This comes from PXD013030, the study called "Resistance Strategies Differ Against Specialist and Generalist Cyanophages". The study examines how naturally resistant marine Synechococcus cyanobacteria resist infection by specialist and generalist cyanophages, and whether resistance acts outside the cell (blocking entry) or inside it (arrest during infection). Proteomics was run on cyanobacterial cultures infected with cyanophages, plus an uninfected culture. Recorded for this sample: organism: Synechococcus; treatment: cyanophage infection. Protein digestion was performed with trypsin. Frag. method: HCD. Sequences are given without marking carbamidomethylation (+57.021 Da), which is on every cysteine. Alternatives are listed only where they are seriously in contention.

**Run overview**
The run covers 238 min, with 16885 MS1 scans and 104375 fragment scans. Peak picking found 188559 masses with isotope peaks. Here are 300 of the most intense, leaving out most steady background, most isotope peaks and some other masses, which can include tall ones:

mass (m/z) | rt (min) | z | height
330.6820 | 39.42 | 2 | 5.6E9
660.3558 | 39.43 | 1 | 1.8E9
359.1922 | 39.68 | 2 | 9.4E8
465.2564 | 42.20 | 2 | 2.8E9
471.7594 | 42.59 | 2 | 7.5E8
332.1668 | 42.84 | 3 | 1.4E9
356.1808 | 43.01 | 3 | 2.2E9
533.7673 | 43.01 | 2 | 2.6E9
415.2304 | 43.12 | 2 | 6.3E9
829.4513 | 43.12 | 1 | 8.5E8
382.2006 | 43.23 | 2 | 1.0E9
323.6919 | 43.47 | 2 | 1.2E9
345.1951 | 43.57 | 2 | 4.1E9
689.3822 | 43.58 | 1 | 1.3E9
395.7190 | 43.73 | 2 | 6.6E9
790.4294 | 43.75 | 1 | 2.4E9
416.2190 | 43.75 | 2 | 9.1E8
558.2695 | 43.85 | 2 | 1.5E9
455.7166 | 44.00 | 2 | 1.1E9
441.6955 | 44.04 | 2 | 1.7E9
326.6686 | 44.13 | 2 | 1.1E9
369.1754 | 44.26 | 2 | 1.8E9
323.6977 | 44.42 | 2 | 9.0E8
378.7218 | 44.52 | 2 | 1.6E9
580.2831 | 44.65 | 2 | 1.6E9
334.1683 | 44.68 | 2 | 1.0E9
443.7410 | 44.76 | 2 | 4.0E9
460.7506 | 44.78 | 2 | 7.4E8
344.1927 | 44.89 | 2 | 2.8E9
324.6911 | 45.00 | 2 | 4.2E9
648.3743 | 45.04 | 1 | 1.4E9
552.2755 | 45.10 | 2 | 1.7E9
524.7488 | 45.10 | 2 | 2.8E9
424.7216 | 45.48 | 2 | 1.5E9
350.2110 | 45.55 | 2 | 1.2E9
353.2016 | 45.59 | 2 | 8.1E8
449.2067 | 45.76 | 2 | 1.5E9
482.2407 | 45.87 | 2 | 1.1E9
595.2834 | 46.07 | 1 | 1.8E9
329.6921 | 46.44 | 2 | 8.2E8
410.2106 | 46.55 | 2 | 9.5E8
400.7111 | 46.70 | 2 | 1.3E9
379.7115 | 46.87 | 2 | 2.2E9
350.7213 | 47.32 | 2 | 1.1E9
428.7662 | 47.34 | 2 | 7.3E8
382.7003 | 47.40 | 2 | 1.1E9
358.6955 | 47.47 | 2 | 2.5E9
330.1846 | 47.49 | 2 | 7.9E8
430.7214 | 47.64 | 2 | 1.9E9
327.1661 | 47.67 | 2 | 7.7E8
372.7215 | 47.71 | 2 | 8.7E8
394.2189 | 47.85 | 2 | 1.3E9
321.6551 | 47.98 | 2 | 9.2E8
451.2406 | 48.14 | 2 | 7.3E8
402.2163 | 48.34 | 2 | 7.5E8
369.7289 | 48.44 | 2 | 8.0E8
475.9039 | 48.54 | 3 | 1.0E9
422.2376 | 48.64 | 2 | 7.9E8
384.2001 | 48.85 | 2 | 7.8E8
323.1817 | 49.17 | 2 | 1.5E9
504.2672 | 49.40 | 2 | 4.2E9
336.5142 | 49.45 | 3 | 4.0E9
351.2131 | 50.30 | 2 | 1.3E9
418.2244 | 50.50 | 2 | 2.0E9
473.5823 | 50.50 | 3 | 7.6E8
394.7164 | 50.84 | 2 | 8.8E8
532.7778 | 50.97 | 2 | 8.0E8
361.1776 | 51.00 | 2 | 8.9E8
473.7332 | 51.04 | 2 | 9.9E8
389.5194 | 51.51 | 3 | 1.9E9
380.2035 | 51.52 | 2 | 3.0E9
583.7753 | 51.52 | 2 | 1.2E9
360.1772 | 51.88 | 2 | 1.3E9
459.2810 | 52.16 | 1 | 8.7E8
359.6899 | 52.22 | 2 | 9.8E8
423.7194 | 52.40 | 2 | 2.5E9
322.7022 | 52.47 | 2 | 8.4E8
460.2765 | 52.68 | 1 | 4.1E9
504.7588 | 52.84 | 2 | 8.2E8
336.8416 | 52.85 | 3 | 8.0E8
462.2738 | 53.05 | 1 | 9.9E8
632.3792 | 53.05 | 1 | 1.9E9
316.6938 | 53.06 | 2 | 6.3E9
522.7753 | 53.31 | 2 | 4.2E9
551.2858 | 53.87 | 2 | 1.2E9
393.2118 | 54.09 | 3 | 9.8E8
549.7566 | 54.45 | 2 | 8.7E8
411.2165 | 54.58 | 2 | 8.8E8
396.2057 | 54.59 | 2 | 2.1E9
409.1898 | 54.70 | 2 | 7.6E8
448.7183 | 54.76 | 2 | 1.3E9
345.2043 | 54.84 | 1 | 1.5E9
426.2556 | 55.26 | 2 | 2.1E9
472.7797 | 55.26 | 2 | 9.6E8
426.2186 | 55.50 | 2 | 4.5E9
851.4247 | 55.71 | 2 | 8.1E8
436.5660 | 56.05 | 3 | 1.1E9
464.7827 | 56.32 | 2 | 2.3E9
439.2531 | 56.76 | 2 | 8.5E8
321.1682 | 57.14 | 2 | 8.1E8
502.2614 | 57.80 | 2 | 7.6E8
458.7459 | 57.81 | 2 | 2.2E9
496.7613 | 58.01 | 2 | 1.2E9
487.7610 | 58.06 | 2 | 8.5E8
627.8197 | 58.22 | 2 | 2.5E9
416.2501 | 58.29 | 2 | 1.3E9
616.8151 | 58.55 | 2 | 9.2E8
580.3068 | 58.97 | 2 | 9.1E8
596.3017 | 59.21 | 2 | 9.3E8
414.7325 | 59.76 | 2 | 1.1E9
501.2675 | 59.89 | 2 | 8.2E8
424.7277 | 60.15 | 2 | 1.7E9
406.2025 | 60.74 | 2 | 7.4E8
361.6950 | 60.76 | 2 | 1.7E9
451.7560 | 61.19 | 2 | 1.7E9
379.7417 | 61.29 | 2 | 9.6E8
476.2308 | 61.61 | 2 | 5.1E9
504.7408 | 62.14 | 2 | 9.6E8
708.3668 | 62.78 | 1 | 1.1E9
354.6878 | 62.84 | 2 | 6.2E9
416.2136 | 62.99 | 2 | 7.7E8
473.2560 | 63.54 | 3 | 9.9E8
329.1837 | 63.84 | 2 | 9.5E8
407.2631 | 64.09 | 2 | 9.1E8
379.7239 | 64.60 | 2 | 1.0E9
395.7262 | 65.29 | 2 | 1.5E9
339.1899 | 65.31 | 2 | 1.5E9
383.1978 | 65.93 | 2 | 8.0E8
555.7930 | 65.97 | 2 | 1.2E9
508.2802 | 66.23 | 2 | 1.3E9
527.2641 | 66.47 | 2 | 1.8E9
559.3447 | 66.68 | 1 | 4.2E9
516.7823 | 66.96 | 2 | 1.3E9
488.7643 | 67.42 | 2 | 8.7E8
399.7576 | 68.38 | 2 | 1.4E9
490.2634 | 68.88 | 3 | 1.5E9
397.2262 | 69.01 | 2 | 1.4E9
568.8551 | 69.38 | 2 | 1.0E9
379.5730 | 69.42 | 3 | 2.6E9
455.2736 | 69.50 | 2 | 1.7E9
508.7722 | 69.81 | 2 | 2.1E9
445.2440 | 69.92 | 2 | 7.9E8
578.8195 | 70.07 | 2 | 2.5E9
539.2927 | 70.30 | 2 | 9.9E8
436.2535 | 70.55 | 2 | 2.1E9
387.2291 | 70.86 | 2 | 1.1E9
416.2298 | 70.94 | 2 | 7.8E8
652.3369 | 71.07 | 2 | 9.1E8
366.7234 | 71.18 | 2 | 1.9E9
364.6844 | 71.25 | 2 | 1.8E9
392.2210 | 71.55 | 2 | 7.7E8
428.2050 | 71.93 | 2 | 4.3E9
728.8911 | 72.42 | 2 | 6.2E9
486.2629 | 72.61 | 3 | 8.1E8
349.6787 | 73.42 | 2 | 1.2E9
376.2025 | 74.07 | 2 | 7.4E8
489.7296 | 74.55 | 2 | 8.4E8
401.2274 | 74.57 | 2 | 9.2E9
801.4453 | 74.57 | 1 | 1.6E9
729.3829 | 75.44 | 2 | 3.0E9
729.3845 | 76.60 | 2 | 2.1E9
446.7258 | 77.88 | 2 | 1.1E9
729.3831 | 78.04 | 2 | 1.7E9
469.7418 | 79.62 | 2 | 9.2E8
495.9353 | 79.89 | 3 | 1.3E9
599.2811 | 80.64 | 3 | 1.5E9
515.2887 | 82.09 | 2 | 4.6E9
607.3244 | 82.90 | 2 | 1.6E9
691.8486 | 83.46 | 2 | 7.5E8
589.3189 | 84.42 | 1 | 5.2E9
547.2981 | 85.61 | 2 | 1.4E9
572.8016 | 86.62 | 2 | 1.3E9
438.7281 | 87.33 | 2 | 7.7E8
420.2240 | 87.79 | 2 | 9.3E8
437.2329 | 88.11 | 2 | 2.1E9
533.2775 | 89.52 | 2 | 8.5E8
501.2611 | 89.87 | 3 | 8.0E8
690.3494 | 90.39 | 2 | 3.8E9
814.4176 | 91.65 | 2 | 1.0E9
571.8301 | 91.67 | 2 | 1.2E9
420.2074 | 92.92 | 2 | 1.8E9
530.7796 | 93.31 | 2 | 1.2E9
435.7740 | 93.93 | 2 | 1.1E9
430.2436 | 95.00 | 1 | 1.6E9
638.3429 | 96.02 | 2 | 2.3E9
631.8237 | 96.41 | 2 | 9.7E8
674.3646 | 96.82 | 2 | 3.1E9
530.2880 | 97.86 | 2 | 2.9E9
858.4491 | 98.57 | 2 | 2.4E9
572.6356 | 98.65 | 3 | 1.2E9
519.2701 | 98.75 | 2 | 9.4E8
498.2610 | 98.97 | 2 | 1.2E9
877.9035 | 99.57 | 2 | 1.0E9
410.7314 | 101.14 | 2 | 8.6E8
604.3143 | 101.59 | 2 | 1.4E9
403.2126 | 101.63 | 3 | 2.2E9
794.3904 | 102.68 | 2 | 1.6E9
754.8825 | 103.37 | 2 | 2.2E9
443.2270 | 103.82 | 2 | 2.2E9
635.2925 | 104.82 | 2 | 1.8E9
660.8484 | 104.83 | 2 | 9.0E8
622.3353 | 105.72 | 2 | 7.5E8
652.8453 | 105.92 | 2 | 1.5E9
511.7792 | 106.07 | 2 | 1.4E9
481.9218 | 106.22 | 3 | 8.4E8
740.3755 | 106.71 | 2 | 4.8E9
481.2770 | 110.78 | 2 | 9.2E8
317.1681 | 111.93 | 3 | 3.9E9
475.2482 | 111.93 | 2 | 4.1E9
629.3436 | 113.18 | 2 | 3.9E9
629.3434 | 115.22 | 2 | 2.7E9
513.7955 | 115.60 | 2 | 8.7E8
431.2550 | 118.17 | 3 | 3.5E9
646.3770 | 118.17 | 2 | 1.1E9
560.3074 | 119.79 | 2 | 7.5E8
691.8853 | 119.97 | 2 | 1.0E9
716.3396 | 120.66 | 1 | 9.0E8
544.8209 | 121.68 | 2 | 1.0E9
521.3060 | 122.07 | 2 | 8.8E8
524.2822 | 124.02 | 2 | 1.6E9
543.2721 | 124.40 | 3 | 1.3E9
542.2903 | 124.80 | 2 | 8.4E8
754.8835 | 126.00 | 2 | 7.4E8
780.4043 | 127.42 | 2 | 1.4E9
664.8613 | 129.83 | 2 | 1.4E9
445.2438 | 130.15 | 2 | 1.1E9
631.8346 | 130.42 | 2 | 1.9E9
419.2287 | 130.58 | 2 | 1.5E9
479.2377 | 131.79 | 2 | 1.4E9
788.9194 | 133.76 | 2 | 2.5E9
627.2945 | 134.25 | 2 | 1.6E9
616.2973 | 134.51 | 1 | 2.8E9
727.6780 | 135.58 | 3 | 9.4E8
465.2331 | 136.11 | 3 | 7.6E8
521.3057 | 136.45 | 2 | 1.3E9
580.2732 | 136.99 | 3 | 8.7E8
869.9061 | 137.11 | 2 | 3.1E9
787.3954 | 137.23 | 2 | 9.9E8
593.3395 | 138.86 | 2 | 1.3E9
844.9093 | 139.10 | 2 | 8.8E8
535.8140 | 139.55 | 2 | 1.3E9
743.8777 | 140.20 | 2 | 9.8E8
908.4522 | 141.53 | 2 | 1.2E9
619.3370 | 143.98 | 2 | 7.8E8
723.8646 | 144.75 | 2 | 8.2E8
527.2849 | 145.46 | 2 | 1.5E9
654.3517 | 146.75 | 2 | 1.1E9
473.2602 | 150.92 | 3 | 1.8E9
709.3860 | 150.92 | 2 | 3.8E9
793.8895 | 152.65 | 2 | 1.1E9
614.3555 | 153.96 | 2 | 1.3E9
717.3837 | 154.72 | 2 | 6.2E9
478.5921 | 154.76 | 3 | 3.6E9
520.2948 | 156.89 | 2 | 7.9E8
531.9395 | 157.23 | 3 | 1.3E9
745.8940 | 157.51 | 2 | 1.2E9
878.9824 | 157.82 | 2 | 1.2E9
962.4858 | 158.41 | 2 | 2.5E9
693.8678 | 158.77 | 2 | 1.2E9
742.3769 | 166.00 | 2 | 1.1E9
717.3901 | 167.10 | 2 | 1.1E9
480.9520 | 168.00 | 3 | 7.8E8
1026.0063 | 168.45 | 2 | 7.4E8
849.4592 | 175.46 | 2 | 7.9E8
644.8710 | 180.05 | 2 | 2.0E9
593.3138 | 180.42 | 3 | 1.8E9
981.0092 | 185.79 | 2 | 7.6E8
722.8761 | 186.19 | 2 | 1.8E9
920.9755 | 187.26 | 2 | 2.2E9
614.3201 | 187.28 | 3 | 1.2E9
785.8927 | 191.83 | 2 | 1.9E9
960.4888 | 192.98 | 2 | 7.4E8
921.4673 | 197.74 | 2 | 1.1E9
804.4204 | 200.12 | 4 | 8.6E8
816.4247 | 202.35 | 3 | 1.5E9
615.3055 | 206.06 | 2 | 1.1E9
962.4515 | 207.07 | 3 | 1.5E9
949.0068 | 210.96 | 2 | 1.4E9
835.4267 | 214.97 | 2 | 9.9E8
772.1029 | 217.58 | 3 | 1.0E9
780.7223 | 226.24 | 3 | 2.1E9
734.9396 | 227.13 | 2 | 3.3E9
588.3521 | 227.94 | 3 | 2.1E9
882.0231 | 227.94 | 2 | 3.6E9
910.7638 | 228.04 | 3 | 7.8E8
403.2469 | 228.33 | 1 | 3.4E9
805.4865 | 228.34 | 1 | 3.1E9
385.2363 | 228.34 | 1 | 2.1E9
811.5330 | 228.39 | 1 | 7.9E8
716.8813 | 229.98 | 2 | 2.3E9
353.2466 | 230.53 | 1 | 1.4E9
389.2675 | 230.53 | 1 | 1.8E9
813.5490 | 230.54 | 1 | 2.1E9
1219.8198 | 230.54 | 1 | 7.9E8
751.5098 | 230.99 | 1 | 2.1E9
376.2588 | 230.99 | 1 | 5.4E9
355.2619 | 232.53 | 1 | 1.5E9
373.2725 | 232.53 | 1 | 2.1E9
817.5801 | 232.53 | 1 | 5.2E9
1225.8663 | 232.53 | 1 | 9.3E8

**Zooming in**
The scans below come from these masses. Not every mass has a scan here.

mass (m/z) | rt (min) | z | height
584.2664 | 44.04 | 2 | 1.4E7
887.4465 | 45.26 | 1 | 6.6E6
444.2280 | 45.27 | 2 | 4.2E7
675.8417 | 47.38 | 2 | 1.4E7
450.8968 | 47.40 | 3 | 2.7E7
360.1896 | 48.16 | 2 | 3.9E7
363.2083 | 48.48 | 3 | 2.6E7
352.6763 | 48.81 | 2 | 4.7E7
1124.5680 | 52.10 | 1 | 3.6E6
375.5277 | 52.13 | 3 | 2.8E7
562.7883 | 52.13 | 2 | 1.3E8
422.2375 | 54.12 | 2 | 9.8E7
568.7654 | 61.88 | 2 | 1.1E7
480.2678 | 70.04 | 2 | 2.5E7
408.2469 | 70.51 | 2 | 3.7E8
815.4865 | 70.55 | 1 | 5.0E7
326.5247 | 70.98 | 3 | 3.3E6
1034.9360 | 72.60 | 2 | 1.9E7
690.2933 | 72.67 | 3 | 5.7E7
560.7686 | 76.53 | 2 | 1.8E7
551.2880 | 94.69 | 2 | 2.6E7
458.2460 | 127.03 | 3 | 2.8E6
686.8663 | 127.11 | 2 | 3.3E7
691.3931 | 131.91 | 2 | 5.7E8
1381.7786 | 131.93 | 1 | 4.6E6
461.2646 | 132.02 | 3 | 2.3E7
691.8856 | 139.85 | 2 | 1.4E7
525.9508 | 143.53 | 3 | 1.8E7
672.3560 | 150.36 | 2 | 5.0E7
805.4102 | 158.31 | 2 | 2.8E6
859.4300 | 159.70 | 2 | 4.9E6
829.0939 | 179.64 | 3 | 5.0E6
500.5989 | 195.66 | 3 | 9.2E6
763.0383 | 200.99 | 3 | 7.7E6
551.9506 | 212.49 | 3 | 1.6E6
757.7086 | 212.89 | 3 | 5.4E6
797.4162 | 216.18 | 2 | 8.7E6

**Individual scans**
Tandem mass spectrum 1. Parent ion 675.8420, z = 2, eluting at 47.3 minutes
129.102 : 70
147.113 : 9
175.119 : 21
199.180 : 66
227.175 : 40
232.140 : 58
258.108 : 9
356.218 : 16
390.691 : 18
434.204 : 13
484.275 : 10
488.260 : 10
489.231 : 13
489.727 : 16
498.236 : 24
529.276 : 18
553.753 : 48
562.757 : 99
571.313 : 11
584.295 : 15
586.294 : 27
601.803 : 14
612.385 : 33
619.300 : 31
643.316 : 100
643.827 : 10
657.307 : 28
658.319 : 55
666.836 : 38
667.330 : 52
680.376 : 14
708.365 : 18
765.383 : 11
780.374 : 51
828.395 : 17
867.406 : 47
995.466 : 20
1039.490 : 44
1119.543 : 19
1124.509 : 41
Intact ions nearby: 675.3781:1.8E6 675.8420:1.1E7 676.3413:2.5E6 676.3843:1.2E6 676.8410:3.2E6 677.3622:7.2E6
Peak annotations: y(1) +R = 175.119; y(2) +G = 232.140; y(5) +PAE = 529.276; y(6) +G = 586.294; y(7) +G = 643.316; y(8) +H = 780.374; y(8)++ = 390.691; y(9) +S = 867.406; y(9)++ = 434.204; y(10) +Q = 995.466; y(10)++ = 498.236; y(11) +E = 1124.509; y(11)++ = 562.757; y(12)++ +I = 619.300; b(2) +LI = 227.175; b(3) +E = 356.218; b(4) +Q = 484.275; b(5) +S = 571.313; b(6) +H = 708.365; b(7) +G = 765.383; b(11) = 1119.543; y(10)-H2O++ = 489.231; y(10)-NH3++ = 489.727; y(11)-H2O++ = 553.753; a(2) = 199.180; a(6) = 680.376; precursor-H2O++ = 666.836; precursor-NH3++ = 667.330; internal-EQ = 258.108
Putative IDs:
- LIEQSHGGPAEGR (very high)

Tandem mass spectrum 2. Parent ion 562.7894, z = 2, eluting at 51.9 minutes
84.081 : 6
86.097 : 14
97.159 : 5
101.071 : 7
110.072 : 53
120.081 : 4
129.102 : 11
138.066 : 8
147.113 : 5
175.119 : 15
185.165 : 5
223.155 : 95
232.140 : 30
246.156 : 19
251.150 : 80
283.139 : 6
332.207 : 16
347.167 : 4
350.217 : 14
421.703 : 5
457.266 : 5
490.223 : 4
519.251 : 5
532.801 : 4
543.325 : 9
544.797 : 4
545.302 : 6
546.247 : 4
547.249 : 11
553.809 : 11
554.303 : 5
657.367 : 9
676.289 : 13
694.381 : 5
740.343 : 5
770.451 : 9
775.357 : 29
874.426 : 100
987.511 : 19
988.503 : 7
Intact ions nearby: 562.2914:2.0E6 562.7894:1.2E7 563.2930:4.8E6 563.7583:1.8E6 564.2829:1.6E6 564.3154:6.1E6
Peak annotations: y(1) +R = 175.119; y(2) +G = 232.140; y(3) +D = 347.167; y(5) +AE = 547.249; y(6) +E = 676.289; y(7) +V = 775.357; y(8) +V = 874.426; y(9) +I = 987.511; b(2) +HI = 251.150; b(3) +V = 350.217; b(3)-H2O = 332.207; a(2) = 223.155; imm. L/I = 86.097; imm. H = 110.072
Putative IDs:
- HIVVEAEDGR (very high)

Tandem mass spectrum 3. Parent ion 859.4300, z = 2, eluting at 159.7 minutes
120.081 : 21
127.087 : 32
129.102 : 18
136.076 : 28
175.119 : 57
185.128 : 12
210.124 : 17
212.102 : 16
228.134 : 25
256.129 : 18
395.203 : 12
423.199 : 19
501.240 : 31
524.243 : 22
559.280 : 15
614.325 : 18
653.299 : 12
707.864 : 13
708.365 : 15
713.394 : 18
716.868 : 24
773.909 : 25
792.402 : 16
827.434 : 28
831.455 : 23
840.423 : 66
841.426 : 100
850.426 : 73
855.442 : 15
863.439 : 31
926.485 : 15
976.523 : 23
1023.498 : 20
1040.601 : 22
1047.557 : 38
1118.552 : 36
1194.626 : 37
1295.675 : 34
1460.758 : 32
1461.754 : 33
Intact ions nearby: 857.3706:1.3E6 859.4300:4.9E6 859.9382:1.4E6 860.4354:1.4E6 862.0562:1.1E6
Peak annotations: y(1) +R = 175.119; y(6) = 792.402; y(7) +A = 863.439; y(8) +L = 976.523; y(9) +A = 1047.557; y(10) +F = 1194.626; y(11) +T = 1295.675; y(12)++ +H = 716.868; b(4) = 423.199; b(5) +T = 524.243; b(8) +FAL = 855.442; y(12)-H2O++ = 707.864; y(12)-NH3++ = 708.365; b(6)-H2O = 653.299; a(2) = 129.102; a(4) = 395.203; precursor-H2O++ = 850.426; internal-AL = 185.128; imm. F = 120.081
Putative IDs:
- VGEHTFALAQQFVDR (high)

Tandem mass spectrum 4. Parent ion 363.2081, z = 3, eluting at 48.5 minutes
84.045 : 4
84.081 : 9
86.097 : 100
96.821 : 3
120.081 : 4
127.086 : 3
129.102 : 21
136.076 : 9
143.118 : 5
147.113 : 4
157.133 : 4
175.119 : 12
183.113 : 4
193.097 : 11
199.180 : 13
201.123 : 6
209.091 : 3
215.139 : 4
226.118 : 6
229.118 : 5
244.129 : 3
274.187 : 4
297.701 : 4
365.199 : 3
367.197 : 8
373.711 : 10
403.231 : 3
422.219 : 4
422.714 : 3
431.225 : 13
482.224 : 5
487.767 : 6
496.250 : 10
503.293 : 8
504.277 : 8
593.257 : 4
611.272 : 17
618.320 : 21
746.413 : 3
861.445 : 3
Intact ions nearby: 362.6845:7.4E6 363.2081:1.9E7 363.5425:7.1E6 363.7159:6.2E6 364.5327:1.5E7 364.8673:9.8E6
Peak annotations: y(1) +R = 175.119; y(2) +V = 274.187; y(4) +TQ = 503.293; y(5) +D = 618.320; y(6) +K = 746.413; y(6)++ = 373.711; y(7) +D = 861.445; y(7)++ = 431.225; y(8)++ +I = 487.767; y(6)-NH3++ = 365.199; y(7)-H2O++ = 422.219; y(7)-NH3++ = 422.714; a(2) = 199.180; internal-ID-CO = 201.123; internal-ID = 229.118; internal-DK = 244.129; imm. Q-NH3 = 84.045; imm. K-NH3 = 84.081; imm. L/I = 86.097
Putative IDs:
- LIDKDTQVR (very high)

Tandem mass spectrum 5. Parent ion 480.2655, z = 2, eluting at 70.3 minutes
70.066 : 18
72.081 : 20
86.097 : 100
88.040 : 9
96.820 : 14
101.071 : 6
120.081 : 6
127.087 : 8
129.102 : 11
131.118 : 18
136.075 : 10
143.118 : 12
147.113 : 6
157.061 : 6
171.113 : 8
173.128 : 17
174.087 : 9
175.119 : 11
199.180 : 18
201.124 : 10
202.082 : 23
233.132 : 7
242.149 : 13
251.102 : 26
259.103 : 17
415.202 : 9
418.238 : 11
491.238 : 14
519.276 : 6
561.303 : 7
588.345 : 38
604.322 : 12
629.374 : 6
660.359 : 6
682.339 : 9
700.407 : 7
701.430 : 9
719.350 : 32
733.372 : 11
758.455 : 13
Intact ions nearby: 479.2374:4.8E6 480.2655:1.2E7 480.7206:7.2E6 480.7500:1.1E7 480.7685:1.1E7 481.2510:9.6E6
Peak annotations: y(1) +R = 175.119; y(4) +ATA = 418.238; y(6) +GL = 588.345; y(7) +L = 701.430; y(8) +G = 758.455; b(2) +NS = 202.082; b(3) +G = 259.103; a(2) = 174.087; internal-GLA = 242.149; imm. L/I = 86.097
Putative IDs:
- NSGLGLATAR (very high)

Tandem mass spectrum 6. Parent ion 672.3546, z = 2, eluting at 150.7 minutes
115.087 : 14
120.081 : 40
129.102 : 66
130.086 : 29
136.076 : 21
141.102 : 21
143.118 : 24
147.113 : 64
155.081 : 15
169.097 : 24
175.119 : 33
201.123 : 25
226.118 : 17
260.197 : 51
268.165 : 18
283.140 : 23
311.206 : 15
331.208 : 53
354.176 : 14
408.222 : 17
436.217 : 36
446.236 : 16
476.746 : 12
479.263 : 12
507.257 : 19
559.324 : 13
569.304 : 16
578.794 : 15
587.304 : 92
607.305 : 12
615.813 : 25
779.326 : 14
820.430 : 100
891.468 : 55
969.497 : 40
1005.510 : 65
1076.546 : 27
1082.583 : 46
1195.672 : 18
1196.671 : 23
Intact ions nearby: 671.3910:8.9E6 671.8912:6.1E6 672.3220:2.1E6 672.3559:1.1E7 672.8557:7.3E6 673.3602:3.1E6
Peak annotations: y(1) +R = 175.119; y(3) +GV = 331.208; y(4) +D = 446.236; y(5) +L = 559.324; y(7) +FN = 820.430; y(8) +A = 891.468; y(9) +N = 1005.510; y(10) +A = 1076.546; y(11)++ +P = 587.304; y(12)++ +G = 615.813; b(3) +LGP = 268.165; y(11)-NH3++ = 578.794; y(12)-NH3++ = 607.305; b(5)-NH3 = 436.217; b(6)-NH3 = 507.257; a(2) = 143.118; internal-PA-CO = 141.102; internal-GP = 155.081; internal-PA = 169.097; internal-GPA = 226.118; internal-PAN = 283.140; internal-PANA = 354.176; imm. F = 120.081
Putative IDs:
- LGPANAFNLDGVR (very high)

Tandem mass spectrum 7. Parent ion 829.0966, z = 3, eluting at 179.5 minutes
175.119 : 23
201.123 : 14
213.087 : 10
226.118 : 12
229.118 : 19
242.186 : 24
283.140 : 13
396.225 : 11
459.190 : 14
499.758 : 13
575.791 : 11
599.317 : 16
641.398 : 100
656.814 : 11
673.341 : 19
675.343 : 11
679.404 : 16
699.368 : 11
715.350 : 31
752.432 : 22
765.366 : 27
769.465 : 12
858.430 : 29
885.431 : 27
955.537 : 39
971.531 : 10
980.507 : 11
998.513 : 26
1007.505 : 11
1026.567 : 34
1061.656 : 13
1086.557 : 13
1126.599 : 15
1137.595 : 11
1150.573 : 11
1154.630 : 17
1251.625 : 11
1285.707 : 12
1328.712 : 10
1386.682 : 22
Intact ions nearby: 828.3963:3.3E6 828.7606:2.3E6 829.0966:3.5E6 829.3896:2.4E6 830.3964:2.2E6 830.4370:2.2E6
Peak annotations: y(6) = 641.398; y(7) +Q = 769.465; y(8) +W = 955.537; y(9) +A = 1026.567; y(10) +Q = 1154.630; b(7) = 699.368; b(9) +EG = 885.431; b(10) +L = 998.513; y(7)-NH3 = 752.432; y(10)-NH3 = 1137.595; b(10)-H2O = 980.507; internal-QP = 226.118; internal-PGQ = 283.140; internal-PGQL = 396.225
Putative IDs:
- TPGQTTIEGLCTAQAWQPGQLVK with an M+1 precursor (high)

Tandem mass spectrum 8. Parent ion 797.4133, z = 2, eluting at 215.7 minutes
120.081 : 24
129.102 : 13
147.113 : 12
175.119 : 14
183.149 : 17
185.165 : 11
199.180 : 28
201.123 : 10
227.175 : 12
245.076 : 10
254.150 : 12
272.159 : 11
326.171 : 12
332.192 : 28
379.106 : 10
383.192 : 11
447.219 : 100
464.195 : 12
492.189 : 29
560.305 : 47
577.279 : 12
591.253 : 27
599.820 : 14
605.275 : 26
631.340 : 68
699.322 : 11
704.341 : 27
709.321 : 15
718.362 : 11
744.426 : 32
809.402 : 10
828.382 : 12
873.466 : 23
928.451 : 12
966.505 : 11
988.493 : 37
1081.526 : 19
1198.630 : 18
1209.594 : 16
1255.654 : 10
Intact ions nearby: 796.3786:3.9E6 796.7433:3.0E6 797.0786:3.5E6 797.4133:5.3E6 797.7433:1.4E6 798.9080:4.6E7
Peak annotations: y(1) +R = 175.119; y(8) = 966.505; y(9) +D = 1081.526; y(10) +Q = 1209.594; b(3) +LGT = 272.159; b(3)-H2O = 254.150; imm. F = 120.081
Putative IDs:
- LGTLQDMETVFLAR (high)

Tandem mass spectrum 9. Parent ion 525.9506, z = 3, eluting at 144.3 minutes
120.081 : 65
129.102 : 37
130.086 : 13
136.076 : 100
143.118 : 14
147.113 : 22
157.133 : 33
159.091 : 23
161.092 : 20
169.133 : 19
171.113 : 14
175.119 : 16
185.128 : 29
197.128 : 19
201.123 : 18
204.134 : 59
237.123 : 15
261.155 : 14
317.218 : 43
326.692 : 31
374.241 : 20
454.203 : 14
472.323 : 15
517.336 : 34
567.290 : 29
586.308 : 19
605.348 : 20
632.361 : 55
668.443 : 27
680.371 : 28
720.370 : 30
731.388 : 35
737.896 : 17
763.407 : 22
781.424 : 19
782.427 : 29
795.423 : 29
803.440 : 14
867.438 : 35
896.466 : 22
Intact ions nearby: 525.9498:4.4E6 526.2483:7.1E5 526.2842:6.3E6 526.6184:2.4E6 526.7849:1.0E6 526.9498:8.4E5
Peak annotations: nothing assigned
Putative IDs: no peptide assigned

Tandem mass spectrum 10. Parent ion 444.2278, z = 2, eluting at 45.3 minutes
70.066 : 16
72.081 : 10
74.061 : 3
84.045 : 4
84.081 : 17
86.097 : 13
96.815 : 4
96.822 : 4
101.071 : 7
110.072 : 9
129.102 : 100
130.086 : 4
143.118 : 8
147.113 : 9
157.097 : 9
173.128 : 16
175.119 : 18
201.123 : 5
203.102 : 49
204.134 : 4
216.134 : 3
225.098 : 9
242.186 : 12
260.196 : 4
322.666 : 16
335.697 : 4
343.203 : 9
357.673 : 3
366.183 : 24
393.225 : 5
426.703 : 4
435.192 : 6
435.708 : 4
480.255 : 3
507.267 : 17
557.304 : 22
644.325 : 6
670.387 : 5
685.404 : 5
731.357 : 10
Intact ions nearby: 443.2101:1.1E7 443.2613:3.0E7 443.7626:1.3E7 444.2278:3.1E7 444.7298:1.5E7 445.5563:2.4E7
Peak annotations: y(1) +R = 175.119; y(3) +AF = 393.225; y(4) +N = 507.267; y(5) +H = 644.325; y(5)++ = 322.666; y(6) +S = 731.357; y(6)++ = 366.183; b(2) +GV = 157.097; y(6)-NH3++ = 357.673; a(2) = 129.102; a(3) = 216.134; internal-SH = 225.098; imm. V = 72.081; imm. H = 110.072
Putative IDs:
- GVSHNAFR (very high)

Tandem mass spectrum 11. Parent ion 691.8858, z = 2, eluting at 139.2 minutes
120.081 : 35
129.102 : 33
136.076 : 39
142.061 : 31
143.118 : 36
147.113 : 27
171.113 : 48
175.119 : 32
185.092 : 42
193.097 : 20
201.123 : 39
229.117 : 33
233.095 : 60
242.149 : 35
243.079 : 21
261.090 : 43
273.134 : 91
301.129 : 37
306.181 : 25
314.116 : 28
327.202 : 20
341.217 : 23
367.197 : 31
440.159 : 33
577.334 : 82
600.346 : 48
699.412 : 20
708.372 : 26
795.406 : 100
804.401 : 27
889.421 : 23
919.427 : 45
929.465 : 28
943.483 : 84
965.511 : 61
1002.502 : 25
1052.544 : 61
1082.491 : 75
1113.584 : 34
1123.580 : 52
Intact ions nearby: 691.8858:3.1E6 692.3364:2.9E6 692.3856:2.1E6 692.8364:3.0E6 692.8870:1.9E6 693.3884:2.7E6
Peak annotations: y(1) +R = 175.119; y(6) = 600.346; y(7) +V = 699.412; y(9) +N(deam)E = 943.483; y(11) +GI = 1113.584; b(2) +VA = 171.113; b(4) +VG = 327.202; a(2) = 143.118
Putative IDs:
- VAVGIN(deam)EVPSGLAR (high)

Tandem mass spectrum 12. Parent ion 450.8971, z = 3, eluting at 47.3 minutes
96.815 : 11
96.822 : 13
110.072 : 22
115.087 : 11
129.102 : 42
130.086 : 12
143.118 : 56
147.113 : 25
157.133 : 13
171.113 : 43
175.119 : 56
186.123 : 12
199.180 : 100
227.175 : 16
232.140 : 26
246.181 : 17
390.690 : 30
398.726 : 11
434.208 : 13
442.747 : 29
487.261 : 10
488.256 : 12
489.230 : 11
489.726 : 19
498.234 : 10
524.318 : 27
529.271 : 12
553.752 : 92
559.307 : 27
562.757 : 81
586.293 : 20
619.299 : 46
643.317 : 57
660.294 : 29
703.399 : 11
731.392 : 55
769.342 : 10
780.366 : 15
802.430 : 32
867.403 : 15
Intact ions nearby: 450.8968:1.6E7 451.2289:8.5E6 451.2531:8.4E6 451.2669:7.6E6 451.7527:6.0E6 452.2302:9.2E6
The same neutral mass as scan 1, in a different charge state and at about the same time. Shared peaks include scan 1's y(7), y(8), y(8)++, y(9), y(9)++, y(10)++, y(11)++ and y(12)++.
Peak annotations: y(1) +R = 175.119; y(2) +G = 232.140; y(5) +PAE = 529.271; y(6) +G = 586.293; y(7) +G = 643.317; y(8) +H = 780.366; y(8)++ = 390.690; y(9) +S = 867.403; y(9)++ = 434.208; y(10)++ +Q = 498.234; y(11)++ +E = 562.757; y(12)++ +I = 619.299; b(2) +LI = 227.175; y(10)-H2O++ = 489.230; y(10)-NH3++ = 489.726; y(11)-H2O++ = 553.752; a(2) = 199.180; imm. H = 110.072
Putative IDs:
- LIEQSHGGPAEGR (very high)

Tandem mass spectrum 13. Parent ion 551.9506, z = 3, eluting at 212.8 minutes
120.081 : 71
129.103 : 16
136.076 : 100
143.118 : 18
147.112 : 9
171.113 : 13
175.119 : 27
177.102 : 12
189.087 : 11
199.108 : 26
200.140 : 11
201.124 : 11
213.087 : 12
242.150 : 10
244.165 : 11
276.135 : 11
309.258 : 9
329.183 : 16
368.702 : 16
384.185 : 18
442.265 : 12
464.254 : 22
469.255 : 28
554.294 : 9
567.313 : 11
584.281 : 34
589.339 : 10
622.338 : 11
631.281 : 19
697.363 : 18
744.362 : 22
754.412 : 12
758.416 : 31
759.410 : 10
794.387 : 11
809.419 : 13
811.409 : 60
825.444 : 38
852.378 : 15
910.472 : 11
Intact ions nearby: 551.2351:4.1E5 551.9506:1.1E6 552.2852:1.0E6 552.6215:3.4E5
Peak annotations: y(1) +R = 175.119; y(3) +FF = 469.255; y(4) +D = 584.281; y(5) +L = 697.363; y(6) +N = 811.409; y(7) +V = 910.472; b(2) +FQ = 276.135; b(7) = 631.281; b(8) +L = 744.362; y(6)-NH3 = 794.387; imm. F = 120.081
Putative IDs:
- FQSPGGGLVNLDFFR (very high)

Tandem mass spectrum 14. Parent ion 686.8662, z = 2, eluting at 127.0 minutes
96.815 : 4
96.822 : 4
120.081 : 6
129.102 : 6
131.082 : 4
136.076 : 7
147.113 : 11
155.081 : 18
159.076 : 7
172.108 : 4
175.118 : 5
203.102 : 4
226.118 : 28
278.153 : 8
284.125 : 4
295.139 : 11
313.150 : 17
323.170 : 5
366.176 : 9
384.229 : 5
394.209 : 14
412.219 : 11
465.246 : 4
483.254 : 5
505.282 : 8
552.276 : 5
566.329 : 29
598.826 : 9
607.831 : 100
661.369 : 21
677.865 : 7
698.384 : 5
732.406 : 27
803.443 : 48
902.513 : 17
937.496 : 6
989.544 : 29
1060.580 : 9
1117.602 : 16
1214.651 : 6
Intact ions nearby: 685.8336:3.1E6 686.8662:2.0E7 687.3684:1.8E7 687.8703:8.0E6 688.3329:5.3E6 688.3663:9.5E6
Peak annotations: y(1) +K = 147.113; y(2) +M = 278.153; y(4) +NL = 505.282; y(6) +GV = 661.369; y(7) +A = 732.406; y(8) +A = 803.443; y(9) +V = 902.513; y(10) +S = 989.544; y(11) +A = 1060.580; y(12) +G = 1117.602; y(13) +P = 1214.651; y(13)++ = 607.831; b(2) +GT = 159.076; b(4) +PG = 313.150; y(1)-H2O = 129.102; y(13)-H2O++ = 598.826; b(4)-H2O = 295.139; b(5)-H2O = 366.176; b(7)-H2O = 552.276; a(2) = 131.082; precursor-H2O++ = 677.865; internal-PG = 155.081; internal-PGA = 226.118; internal-PGASV = 412.219; internal-PGASVA = 483.254
Putative IDs:
- GTPGASVAAGVNLMK (very high)

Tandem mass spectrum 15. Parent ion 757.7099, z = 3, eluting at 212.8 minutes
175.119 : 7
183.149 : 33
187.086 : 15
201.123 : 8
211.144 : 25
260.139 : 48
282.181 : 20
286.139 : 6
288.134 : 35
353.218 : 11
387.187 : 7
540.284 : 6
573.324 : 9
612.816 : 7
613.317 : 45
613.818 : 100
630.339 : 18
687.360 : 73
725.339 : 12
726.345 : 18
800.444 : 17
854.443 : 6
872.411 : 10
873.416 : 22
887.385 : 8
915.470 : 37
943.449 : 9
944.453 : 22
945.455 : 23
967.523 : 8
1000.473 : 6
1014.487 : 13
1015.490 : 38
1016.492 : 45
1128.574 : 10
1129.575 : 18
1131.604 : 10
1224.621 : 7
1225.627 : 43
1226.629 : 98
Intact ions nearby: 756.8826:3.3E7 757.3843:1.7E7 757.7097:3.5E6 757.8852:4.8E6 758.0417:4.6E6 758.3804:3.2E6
Peak annotations: y(1) +R = 175.119; y(6) = 630.339; y(7) +G = 687.360; y(8) +I = 800.444; y(9) +D = 915.470; b(3) +ADV = 286.139; b(4) +T = 387.187; b(8) = 887.385; b(9) +I = 1000.473; y(6)-NH3 = 613.317
Putative IDs:
- ADVTWDQAIENIDIGGPAMVR (very high)

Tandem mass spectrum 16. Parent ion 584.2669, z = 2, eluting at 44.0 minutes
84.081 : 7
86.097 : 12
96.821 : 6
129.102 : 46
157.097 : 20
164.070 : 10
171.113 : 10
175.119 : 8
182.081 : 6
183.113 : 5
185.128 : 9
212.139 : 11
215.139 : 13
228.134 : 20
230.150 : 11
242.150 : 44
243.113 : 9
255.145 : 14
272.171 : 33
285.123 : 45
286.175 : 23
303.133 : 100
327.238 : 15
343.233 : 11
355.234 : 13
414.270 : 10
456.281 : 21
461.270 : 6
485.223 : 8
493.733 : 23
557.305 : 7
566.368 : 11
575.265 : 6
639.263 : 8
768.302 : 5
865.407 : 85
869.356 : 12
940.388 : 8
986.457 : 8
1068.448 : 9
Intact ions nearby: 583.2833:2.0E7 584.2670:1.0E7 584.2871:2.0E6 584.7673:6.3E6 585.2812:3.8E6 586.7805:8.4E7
Peak annotations: y(5) = 639.263; y(6) +E = 768.302; y(7) +T = 869.356; y(8) +A = 940.388; y(10) +GA = 1068.448; b(2) +VG = 157.097; b(3) +A = 228.134; a(2) = 129.102; precursor-H2O++ = 575.265; imm. K-NH3 = 84.081
Putative IDs:
- VGAATETEM(ox)KD (high)

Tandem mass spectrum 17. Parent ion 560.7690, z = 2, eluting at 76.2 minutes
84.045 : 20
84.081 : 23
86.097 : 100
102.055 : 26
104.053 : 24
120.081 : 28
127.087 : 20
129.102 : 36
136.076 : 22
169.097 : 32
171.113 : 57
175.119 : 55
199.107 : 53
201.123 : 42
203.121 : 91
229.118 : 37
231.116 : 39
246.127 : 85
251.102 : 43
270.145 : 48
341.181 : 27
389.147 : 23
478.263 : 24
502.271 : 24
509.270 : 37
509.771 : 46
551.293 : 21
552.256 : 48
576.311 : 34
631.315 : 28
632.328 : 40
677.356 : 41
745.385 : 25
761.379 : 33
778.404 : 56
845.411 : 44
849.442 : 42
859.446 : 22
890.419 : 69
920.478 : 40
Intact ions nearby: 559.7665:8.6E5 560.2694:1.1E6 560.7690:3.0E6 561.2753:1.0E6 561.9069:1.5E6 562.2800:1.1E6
Peak annotations: y(1) +R = 175.119; y(7) = 761.379; y(8) +E = 890.419; b(2) +MV = 231.116; a(2) = 203.121; precursor-NH3++ = 552.256; imm. E-H2O = 84.045; imm. L/I = 86.097; imm. E = 102.055; imm. M = 104.053
Putative IDs:
- MVEEAESLGR (high)

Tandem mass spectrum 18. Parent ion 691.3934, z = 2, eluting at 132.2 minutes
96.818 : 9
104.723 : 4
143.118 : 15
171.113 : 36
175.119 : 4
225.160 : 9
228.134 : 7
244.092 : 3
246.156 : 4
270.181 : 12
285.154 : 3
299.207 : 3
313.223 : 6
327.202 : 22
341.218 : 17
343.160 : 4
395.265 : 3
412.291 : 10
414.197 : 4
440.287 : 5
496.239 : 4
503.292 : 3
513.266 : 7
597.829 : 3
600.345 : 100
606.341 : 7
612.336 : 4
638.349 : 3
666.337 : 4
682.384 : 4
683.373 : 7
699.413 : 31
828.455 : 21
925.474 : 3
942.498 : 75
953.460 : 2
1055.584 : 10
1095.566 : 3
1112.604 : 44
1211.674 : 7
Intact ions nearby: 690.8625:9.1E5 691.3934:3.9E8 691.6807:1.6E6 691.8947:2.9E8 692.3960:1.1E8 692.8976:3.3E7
Against scan 11, this peptide measures about 0.98 Da lighter. Recurring here: that scan's b(2), b(4), y(1), y(6) and y(7). Moved by the same mass: that scan's y(9) to 942.498, y(11) to 1112.604.
Peak annotations: y(1) +R = 175.119; y(2) +A = 246.156; y(5) +SGL = 503.292; y(6) +P = 600.345; y(7) +V = 699.413; y(8) +E = 828.455; y(9) +N = 942.498; y(10) +I = 1055.584; y(11) +G = 1112.604; y(12) +V = 1211.674; y(12)++ = 606.341; b(2) +VA = 171.113; b(3) +V = 270.181; b(4) +G = 327.202; b(5) +I = 440.287; b(7) +NE = 683.373; y(9)-NH3 = 925.474; y(12)-NH3++ = 597.829; a(2) = 143.118; a(4) = 299.207; a(5) = 412.291; precursor-H2O++ = 682.384; internal-IN = 228.134; internal-NE = 244.092; internal-GIN = 285.154; internal-AVGI = 341.218; internal-NEV = 343.160; internal-GINE = 414.197
Putative IDs:
- VAVGINEVPSGLAR (very high)

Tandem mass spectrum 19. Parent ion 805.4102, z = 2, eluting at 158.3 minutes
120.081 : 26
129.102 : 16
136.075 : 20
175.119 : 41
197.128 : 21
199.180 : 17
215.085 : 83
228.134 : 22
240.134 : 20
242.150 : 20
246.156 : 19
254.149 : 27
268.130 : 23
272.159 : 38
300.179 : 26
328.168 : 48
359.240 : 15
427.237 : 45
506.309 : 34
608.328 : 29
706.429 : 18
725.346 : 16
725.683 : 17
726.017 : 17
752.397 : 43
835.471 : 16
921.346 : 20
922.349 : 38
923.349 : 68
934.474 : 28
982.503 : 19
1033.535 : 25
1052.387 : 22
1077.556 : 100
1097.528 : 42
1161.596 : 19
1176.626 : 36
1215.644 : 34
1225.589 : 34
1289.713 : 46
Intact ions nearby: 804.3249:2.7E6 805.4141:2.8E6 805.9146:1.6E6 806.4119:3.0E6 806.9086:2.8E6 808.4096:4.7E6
Compared with scan 8, the neutral mass is about 15.99 Da heavier. The peaks in common include scan 8's b(3) and y(1). Shifted by that mass: scan 8's y(8) to 982.503, y(9) to 1097.528, y(10) to 1225.589.
Peak annotations: y(1) +R = 175.119; y(2) +A = 246.156; y(3) +L = 359.240; y(4) +F = 506.309; y(6) +TV = 706.429; y(7) +E = 835.471; y(8) +M(ox) = 982.503; y(9) +D = 1097.528; y(10) +Q = 1225.589; b(3) +LGT = 272.159; y(9)-CH4SO = 1033.535; y(10)-CH4SO = 1161.596; b(3)-H2O = 254.149; imm. F = 120.081
Putative IDs:
- LGTLQDM(ox)ETVFLAR (high)

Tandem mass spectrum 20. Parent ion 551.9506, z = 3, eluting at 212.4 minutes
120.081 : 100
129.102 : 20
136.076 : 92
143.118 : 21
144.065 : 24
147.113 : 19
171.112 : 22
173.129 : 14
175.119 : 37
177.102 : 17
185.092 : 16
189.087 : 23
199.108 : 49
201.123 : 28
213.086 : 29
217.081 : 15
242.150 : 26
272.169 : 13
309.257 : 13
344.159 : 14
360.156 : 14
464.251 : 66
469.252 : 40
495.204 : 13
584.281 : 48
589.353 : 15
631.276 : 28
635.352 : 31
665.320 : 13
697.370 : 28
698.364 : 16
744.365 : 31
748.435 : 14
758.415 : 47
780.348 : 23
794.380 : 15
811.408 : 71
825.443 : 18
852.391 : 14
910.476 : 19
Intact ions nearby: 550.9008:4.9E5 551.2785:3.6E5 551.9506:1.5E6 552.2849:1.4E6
The same precursor as scan 13 and at about the same time. Shared peaks include that scan's b(7), b(8), y(1), y(3), y(4), y(5), y(6) and y(7).
Peak annotations: y(1) +R = 175.119; y(3) +FF = 469.252; y(4) +D = 584.281; y(5) +L = 697.370; y(6) +N = 811.408; y(7) +V = 910.476; b(7) = 631.276; b(8) +L = 744.365; y(6)-NH3 = 794.380; imm. F = 120.081
Putative IDs:
- FQSPGGGLVNLDFFR (very high)

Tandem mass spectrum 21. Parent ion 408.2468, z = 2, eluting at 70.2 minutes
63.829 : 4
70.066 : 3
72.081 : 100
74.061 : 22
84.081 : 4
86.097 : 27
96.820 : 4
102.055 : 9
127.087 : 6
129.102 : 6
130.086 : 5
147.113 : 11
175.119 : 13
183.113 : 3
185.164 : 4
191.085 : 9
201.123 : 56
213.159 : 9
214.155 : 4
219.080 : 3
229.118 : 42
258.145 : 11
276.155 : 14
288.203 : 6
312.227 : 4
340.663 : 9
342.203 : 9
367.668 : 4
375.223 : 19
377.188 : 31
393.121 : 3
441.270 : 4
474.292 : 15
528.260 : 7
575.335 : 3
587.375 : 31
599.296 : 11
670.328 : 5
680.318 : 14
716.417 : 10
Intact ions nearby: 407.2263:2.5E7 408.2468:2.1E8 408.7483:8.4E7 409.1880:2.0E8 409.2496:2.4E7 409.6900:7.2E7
Peak annotations: y(1) +K = 147.113; y(2) +E = 276.155; y(3) +V = 375.223; y(4) +V = 474.292; y(5) +I = 587.375; y(6) +E = 716.417; b(2) +VE = 229.118; b(3) +I = 342.203; b(4) +V = 441.270; y(1)-H2O = 129.102; y(1)-NH3 = 130.086; y(2)-H2O = 258.145; a(2) = 201.123; internal-IV-CO = 185.164; internal-IV = 213.159; internal-IVV = 312.227; imm. V = 72.081; imm. K-NH3 = 84.081; imm. L/I = 86.097; imm. E = 102.055
Putative IDs:
- VEIVVEK (very high)

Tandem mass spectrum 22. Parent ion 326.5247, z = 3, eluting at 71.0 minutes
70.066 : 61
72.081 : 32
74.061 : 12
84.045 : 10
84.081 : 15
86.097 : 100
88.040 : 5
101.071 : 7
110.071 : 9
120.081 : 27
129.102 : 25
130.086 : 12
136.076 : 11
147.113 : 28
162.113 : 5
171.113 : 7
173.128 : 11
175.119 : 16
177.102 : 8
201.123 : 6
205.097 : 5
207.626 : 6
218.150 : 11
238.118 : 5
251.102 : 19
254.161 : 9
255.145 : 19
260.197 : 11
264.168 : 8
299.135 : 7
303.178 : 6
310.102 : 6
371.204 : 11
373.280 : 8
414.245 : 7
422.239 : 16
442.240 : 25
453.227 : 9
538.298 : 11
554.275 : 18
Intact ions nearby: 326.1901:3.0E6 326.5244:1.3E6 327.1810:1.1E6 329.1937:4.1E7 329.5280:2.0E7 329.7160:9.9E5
Peak annotations: y(1) +K = 147.113; y(1)++ = 74.061; y(2) +A = 218.150; y(4) +GF = 422.239; b(3) +VRD = 371.204; b(4) +A = 442.240; y(1)-H2O = 129.102; y(1)-NH3 = 130.086; y(2)-NH3 = 201.123; b(2)-NH3++ = 120.081; b(3)-H2O++ = 177.102; b(5)-NH3 = 538.298; a(4) = 414.245; internal-LG = 171.113; internal-GF = 205.097; imm. V = 72.081; imm. K-NH3 = 84.081; imm. L/I = 86.097; imm. D = 88.040
Putative IDs:
- VRDALGFAK with an M+1 precursor (very high)

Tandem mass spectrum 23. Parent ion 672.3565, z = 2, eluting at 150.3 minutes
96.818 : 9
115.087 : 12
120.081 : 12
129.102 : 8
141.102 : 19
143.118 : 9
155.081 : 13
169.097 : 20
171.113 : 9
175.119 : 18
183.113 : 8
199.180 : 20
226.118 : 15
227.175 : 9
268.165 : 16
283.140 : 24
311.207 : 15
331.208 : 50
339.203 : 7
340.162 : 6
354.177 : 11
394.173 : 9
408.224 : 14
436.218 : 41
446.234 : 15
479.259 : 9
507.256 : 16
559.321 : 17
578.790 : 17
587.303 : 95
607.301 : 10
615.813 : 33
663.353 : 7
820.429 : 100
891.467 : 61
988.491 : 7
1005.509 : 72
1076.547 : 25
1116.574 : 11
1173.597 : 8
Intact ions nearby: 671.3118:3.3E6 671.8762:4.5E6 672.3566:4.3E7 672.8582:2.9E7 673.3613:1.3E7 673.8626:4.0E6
Same precursor as scan 6 and at about the same time. Shared peaks include scan 6's y(4), y(5), y(7), y(8), y(9), y(10), y(11)++ and y(12)++.
Peak annotations: y(1) +R = 175.119; y(3) +GV = 331.208; y(4) +D = 446.234; y(5) +L = 559.321; y(7) +FN = 820.429; y(8) +A = 891.467; y(9) +N = 1005.509; y(10) +A = 1076.547; y(11) +P = 1173.597; y(11)++ = 587.303; y(12)++ +G = 615.813; b(2) +LG = 171.113; b(3) +P = 268.165; b(4) +A = 339.203; y(9)-NH3 = 988.491; y(11)-NH3++ = 578.790; y(12)-NH3++ = 607.301; b(5)-NH3 = 436.218; b(6)-NH3 = 507.256; a(2) = 143.118; a(4) = 311.207; precursor-H2O++ = 663.353; internal-PA-CO = 141.102; internal-GP = 155.081; internal-PA = 169.097; internal-GPA = 226.118; internal-PAN = 283.140; internal-GPAN = 340.162; internal-PANA = 354.177; imm. F = 120.081
Putative IDs:
- LGPANAFNLDGVR (very high)

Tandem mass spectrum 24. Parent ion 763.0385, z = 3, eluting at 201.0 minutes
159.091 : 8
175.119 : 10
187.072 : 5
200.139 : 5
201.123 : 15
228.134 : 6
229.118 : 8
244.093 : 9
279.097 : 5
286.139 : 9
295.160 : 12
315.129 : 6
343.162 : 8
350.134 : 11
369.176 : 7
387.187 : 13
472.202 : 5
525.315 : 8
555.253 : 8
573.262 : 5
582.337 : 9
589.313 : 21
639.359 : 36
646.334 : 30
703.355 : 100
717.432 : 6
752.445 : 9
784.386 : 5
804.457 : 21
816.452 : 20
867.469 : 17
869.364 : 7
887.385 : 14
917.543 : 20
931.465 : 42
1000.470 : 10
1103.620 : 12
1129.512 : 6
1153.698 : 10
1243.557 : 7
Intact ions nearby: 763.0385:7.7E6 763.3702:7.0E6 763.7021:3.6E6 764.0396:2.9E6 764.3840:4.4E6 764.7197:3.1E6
Compared with scan 15, the neutral mass is about 15.99 Da heavier. Shared peaks include scan 15's b(3), b(4), b(8), b(9) and y(1). Moved by the same mass: scan 15's y(6) to 646.334, y(7) to 703.355, y(9) to 931.465.
Peak annotations: y(1) +R = 175.119; y(5) = 589.313; y(5)++ = 295.160; y(6) +G = 646.334; y(7) +G = 703.355; y(9) +DI = 931.465; b(2) +AD = 187.072; b(3) +V = 286.139; b(4) +T = 387.187; b(5) +W = 573.262; b(8) +DQA = 887.385; b(9) +I = 1000.470; b(10) +E = 1129.512; b(11) +N = 1243.557; y(5)-CH4SO = 525.315; y(6)-CH4SO = 582.337; y(7)-CH4SO = 639.359; y(8)-CH4SO = 752.445; y(9)-CH4SO = 867.469; b(4)-H2O = 369.176; b(5)-H2O = 555.253; internal-NI-CO = 200.139; internal-VT = 201.123; internal-NI = 228.134; internal-ID = 229.118; internal-DQ = 244.093; internal-DQA = 315.129; internal-NID = 343.162; internal-ENID = 472.202; imm. W = 159.091
Putative IDs:
- ADVTWDQAIENIDIGGPAM(ox)VR (very high)

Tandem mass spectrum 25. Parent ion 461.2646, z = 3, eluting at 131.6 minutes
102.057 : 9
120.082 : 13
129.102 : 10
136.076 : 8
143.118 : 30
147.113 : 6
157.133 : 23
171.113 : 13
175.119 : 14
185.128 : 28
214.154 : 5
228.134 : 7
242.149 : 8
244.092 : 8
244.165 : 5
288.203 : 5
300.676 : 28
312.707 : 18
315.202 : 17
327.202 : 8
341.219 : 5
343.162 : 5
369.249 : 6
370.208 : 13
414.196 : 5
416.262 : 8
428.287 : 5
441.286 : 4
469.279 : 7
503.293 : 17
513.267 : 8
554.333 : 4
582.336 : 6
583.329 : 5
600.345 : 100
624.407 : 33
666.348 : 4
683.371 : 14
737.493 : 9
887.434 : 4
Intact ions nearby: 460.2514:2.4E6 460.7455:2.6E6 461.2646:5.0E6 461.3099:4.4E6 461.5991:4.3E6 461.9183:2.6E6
Same neutral mass as scan 18, in a different charge state. The peaks in common include that scan's b(2), b(4), b(7), y(1), y(5) and y(6).
Peak annotations: y(1) +R = 175.119; y(4) +GLA = 416.262; y(5) +S = 503.293; y(6) +P = 600.345; y(6)++ = 300.676; b(2) +VA = 171.113; b(4) +VG = 327.202; b(6) +IN = 554.333; b(7) +E = 683.371; y(6)-H2O = 582.336; b(7)-NH3 = 666.348; a(2) = 143.118; internal-IN = 228.134; internal-GLA = 242.149; internal-NE = 244.092; internal-AVGI = 341.219; internal-NEV = 343.162; internal-GINE = 414.196
Putative IDs:
- VAVGINEVPSGLAR (very high)
Probable co-eluting peptide: AILPVLPAK (2+, m/z 461.31): y(1) = 147.113; b(2) = 185.128; y(3) = 315.202; y(4) = 428.287; y(6) = 624.407; y(7) = 737.493

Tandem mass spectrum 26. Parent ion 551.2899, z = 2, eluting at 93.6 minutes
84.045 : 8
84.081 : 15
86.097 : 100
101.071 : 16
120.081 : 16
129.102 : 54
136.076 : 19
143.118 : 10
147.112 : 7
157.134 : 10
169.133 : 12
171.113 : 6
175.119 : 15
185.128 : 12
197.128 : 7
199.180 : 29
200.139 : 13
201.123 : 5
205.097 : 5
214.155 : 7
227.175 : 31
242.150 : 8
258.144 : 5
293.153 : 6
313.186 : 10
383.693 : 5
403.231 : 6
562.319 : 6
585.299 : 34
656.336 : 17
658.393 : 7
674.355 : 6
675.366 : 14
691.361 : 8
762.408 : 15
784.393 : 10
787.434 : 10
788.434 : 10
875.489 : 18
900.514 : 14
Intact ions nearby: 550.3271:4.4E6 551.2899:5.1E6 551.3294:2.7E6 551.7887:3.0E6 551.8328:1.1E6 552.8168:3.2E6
Peak annotations: y(1) +R = 175.119; y(5) = 585.299; y(5)++ = 293.153; y(6) +A = 656.336; y(7) +Q = 784.393; b(2) +FG = 205.097; y(7)-H2O++ = 383.693; internal-IQA = 313.186; imm. E-H2O = 84.045; imm. L/I = 86.097; imm. Q = 101.071; imm. F = 120.081
Putative IDs:
- FGIQAPPESR (very high)

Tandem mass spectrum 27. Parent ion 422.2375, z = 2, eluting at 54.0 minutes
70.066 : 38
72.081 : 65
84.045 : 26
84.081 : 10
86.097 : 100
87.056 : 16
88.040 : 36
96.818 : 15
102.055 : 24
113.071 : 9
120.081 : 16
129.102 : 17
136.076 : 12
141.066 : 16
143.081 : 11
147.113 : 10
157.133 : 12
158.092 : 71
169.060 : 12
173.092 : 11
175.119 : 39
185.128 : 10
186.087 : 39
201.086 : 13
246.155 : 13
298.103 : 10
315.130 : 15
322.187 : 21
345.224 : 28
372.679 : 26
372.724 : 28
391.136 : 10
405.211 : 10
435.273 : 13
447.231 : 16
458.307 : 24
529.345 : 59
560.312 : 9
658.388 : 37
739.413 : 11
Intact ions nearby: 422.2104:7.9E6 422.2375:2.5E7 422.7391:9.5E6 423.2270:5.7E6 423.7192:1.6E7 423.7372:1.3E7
Peak annotations: y(1) +R = 175.119; y(2) +A = 246.155; y(3) +V = 345.224; y(4) +I = 458.307; y(5) +A = 529.345; y(6) +E = 658.388; b(2) +NA = 186.087; b(3) +E = 315.130; b(2)-NH3 = 169.060; b(3)-NH3 = 298.103; a(1) = 87.056; a(2) = 158.092; internal-AI-CO = 157.133; internal-AE-CO = 173.092; internal-AI = 185.128; internal-AE = 201.086; imm. V = 72.081; imm. E-H2O = 84.045; imm. L/I = 86.097; imm. E = 102.055
Putative IDs:
- NAEAIVAR (very high)

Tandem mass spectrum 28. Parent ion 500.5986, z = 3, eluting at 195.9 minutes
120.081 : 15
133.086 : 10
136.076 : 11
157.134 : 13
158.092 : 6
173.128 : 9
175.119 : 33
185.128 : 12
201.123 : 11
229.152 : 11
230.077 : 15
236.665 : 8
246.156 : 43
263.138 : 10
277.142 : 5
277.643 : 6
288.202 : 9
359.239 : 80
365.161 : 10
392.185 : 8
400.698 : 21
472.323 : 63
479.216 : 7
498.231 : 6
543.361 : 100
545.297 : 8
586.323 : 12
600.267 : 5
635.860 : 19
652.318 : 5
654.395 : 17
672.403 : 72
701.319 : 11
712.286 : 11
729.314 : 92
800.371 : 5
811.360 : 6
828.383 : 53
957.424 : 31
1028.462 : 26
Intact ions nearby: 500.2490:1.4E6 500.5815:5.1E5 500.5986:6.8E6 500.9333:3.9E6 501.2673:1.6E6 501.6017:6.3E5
Peak annotations: y(1) +R = 175.119; y(2) +A = 246.156; y(3) +L = 359.239; y(4) +L = 472.323; y(4)++ = 236.665; y(5) +A = 543.361; y(6) +E = 672.403; y(10)++ = 586.323; y(11)++ +V = 635.860; b(2) +DN = 230.077; b(5) +VRD = 600.267; b(6) +E = 729.314; b(6)++ = 365.161; b(7) +V = 828.383; b(8) +E = 957.424; b(8)++ = 479.216; b(9) +A = 1028.462; y(1)-NH3 = 158.092; y(6)-H2O = 654.395; b(6)-NH3 = 712.286; b(7)-NH3 = 811.360; a(6) = 701.319; internal-AL-CO = 157.134; internal-AL = 185.128
Putative IDs:
- DNVRDEVEALLAR (very high)

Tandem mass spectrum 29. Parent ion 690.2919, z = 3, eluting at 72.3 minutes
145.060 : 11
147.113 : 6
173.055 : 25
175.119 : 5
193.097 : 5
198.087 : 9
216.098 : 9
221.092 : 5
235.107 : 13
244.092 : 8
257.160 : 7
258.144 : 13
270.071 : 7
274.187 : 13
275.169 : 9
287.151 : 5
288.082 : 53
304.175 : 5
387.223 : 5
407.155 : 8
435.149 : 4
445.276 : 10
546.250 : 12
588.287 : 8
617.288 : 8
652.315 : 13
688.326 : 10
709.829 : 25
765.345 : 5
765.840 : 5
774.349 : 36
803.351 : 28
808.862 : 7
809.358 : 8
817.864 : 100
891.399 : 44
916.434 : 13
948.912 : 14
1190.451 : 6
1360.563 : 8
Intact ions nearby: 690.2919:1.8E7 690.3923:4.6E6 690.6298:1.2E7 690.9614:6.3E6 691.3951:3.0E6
Peak annotations: y(1) +K = 147.113; y(2) +Q = 275.169; y(4) +AV = 445.276; y(10)++ = 588.287; y(11)++ +Q = 652.315; y(12)++ +D = 709.829; y(13)++ +E = 774.349; y(14)++ +S = 817.864; y(15)++ +F = 891.399; y(16)++ +D = 948.912; b(2) +DG = 173.055; b(3) +D = 288.082; b(4) +F = 435.149; y(2)-H2O = 257.160; y(2)-NH3 = 258.144; y(13)-H2O++ = 765.345; y(13)-NH3++ = 765.840; y(14)-H2O++ = 808.862; y(14)-NH3++ = 809.358; b(3)-H2O = 270.071; a(2) = 145.060; a(4) = 407.155; internal-QS-H2O = 198.087; internal-QS = 216.098; internal-FS = 235.107; internal-DQ = 244.092
Putative IDs:
- DGDFSEDQSRDEQDAVQK (very high)

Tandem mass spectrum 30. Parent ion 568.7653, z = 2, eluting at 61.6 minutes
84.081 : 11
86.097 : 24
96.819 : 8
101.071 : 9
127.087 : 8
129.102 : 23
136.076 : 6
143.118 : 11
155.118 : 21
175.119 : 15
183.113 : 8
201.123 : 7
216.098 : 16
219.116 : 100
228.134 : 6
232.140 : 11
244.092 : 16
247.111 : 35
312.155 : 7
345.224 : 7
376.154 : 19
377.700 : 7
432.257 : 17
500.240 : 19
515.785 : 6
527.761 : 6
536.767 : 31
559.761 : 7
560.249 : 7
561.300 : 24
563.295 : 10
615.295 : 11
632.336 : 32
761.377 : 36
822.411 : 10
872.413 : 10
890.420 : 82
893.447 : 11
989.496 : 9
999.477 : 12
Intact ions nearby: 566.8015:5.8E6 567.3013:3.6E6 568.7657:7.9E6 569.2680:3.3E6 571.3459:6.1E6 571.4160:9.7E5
Against scan 17, this peptide measures about 15.99 Da heavier. Recurring here: that scan's y(1), y(7) and y(8). Moved by the same mass: scan 17's b(2) to 247.111.
Peak annotations: y(1) +R = 175.119; y(2) +G = 232.140; y(3) +L = 345.224; y(4) +S = 432.257; y(5) +E = 561.300; y(6) +A = 632.336; y(7) +E = 761.377; y(8) +E = 890.420; y(9) +V = 989.496; b(2) +M(ox)V = 247.111; b(3) +E = 376.154; y(8)-H2O = 872.413; b(2)-CH4SO = 183.113; b(3)-CH4SO = 312.155; a(2) = 219.116; precursor-CH4SO++ = 536.767; precursor-H2O++ = 559.761; precursor-NH3++ = 560.249; internal-SL = 201.123; imm. L/I = 86.097
Putative IDs:
- M(ox)VEEAESLGR (very high)

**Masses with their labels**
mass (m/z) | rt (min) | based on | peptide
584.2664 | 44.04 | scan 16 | VGAATETEM(ox)KD
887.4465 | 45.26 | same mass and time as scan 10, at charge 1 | GVSHNAFR
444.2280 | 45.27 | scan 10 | GVSHNAFR
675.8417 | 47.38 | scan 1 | LIEQSHGGPAEGR
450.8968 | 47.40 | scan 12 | LIEQSHGGPAEGR
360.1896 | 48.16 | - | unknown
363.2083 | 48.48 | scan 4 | LIDKDTQVR
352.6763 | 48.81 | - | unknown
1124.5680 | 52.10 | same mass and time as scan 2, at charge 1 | HIVVEAEDGR
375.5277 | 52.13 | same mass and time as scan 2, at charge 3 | HIVVEAEDGR
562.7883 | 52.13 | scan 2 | HIVVEAEDGR
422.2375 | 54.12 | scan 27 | NAEAIVAR
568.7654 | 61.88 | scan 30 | M(ox)VEEAESLGR
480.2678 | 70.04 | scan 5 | NSGLGLATAR
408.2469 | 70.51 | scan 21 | VEIVVEK
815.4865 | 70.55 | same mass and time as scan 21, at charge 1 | VEIVVEK
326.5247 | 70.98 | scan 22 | VRDALGFAK with an M+1 precursor
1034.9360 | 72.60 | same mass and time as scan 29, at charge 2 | DGDFSEDQSRDEQDAVQK
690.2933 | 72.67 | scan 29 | DGDFSEDQSRDEQDAVQK
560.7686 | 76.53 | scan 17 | MVEEAESLGR
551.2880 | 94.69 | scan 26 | FGIQAPPESR
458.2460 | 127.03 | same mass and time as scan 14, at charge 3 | GTPGASVAAGVNLMK
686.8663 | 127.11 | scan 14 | GTPGASVAAGVNLMK
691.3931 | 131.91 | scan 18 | VAVGINEVPSGLAR
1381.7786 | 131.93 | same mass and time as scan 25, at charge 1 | VAVGINEVPSGLAR
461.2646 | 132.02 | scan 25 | VAVGINEVPSGLAR
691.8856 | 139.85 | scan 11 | VAVGIN(deam)EVPSGLAR
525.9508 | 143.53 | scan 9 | unknown
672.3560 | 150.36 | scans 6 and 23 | LGPANAFNLDGVR
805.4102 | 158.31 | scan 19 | LGTLQDM(ox)ETVFLAR
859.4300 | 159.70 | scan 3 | VGEHTFALAQQFVDR
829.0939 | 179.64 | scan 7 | TPGQTTIEGLCTAQAWQPGQLVK with an M+1 precursor
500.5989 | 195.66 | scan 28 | DNVRDEVEALLAR
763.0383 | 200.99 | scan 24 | ADVTWDQAIENIDIGGPAM(ox)VR
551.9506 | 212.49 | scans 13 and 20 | FQSPGGGLVNLDFFR
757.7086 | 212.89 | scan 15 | ADVTWDQAIENIDIGGPAMVR
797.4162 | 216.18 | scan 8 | LGTLQDMETVFLAR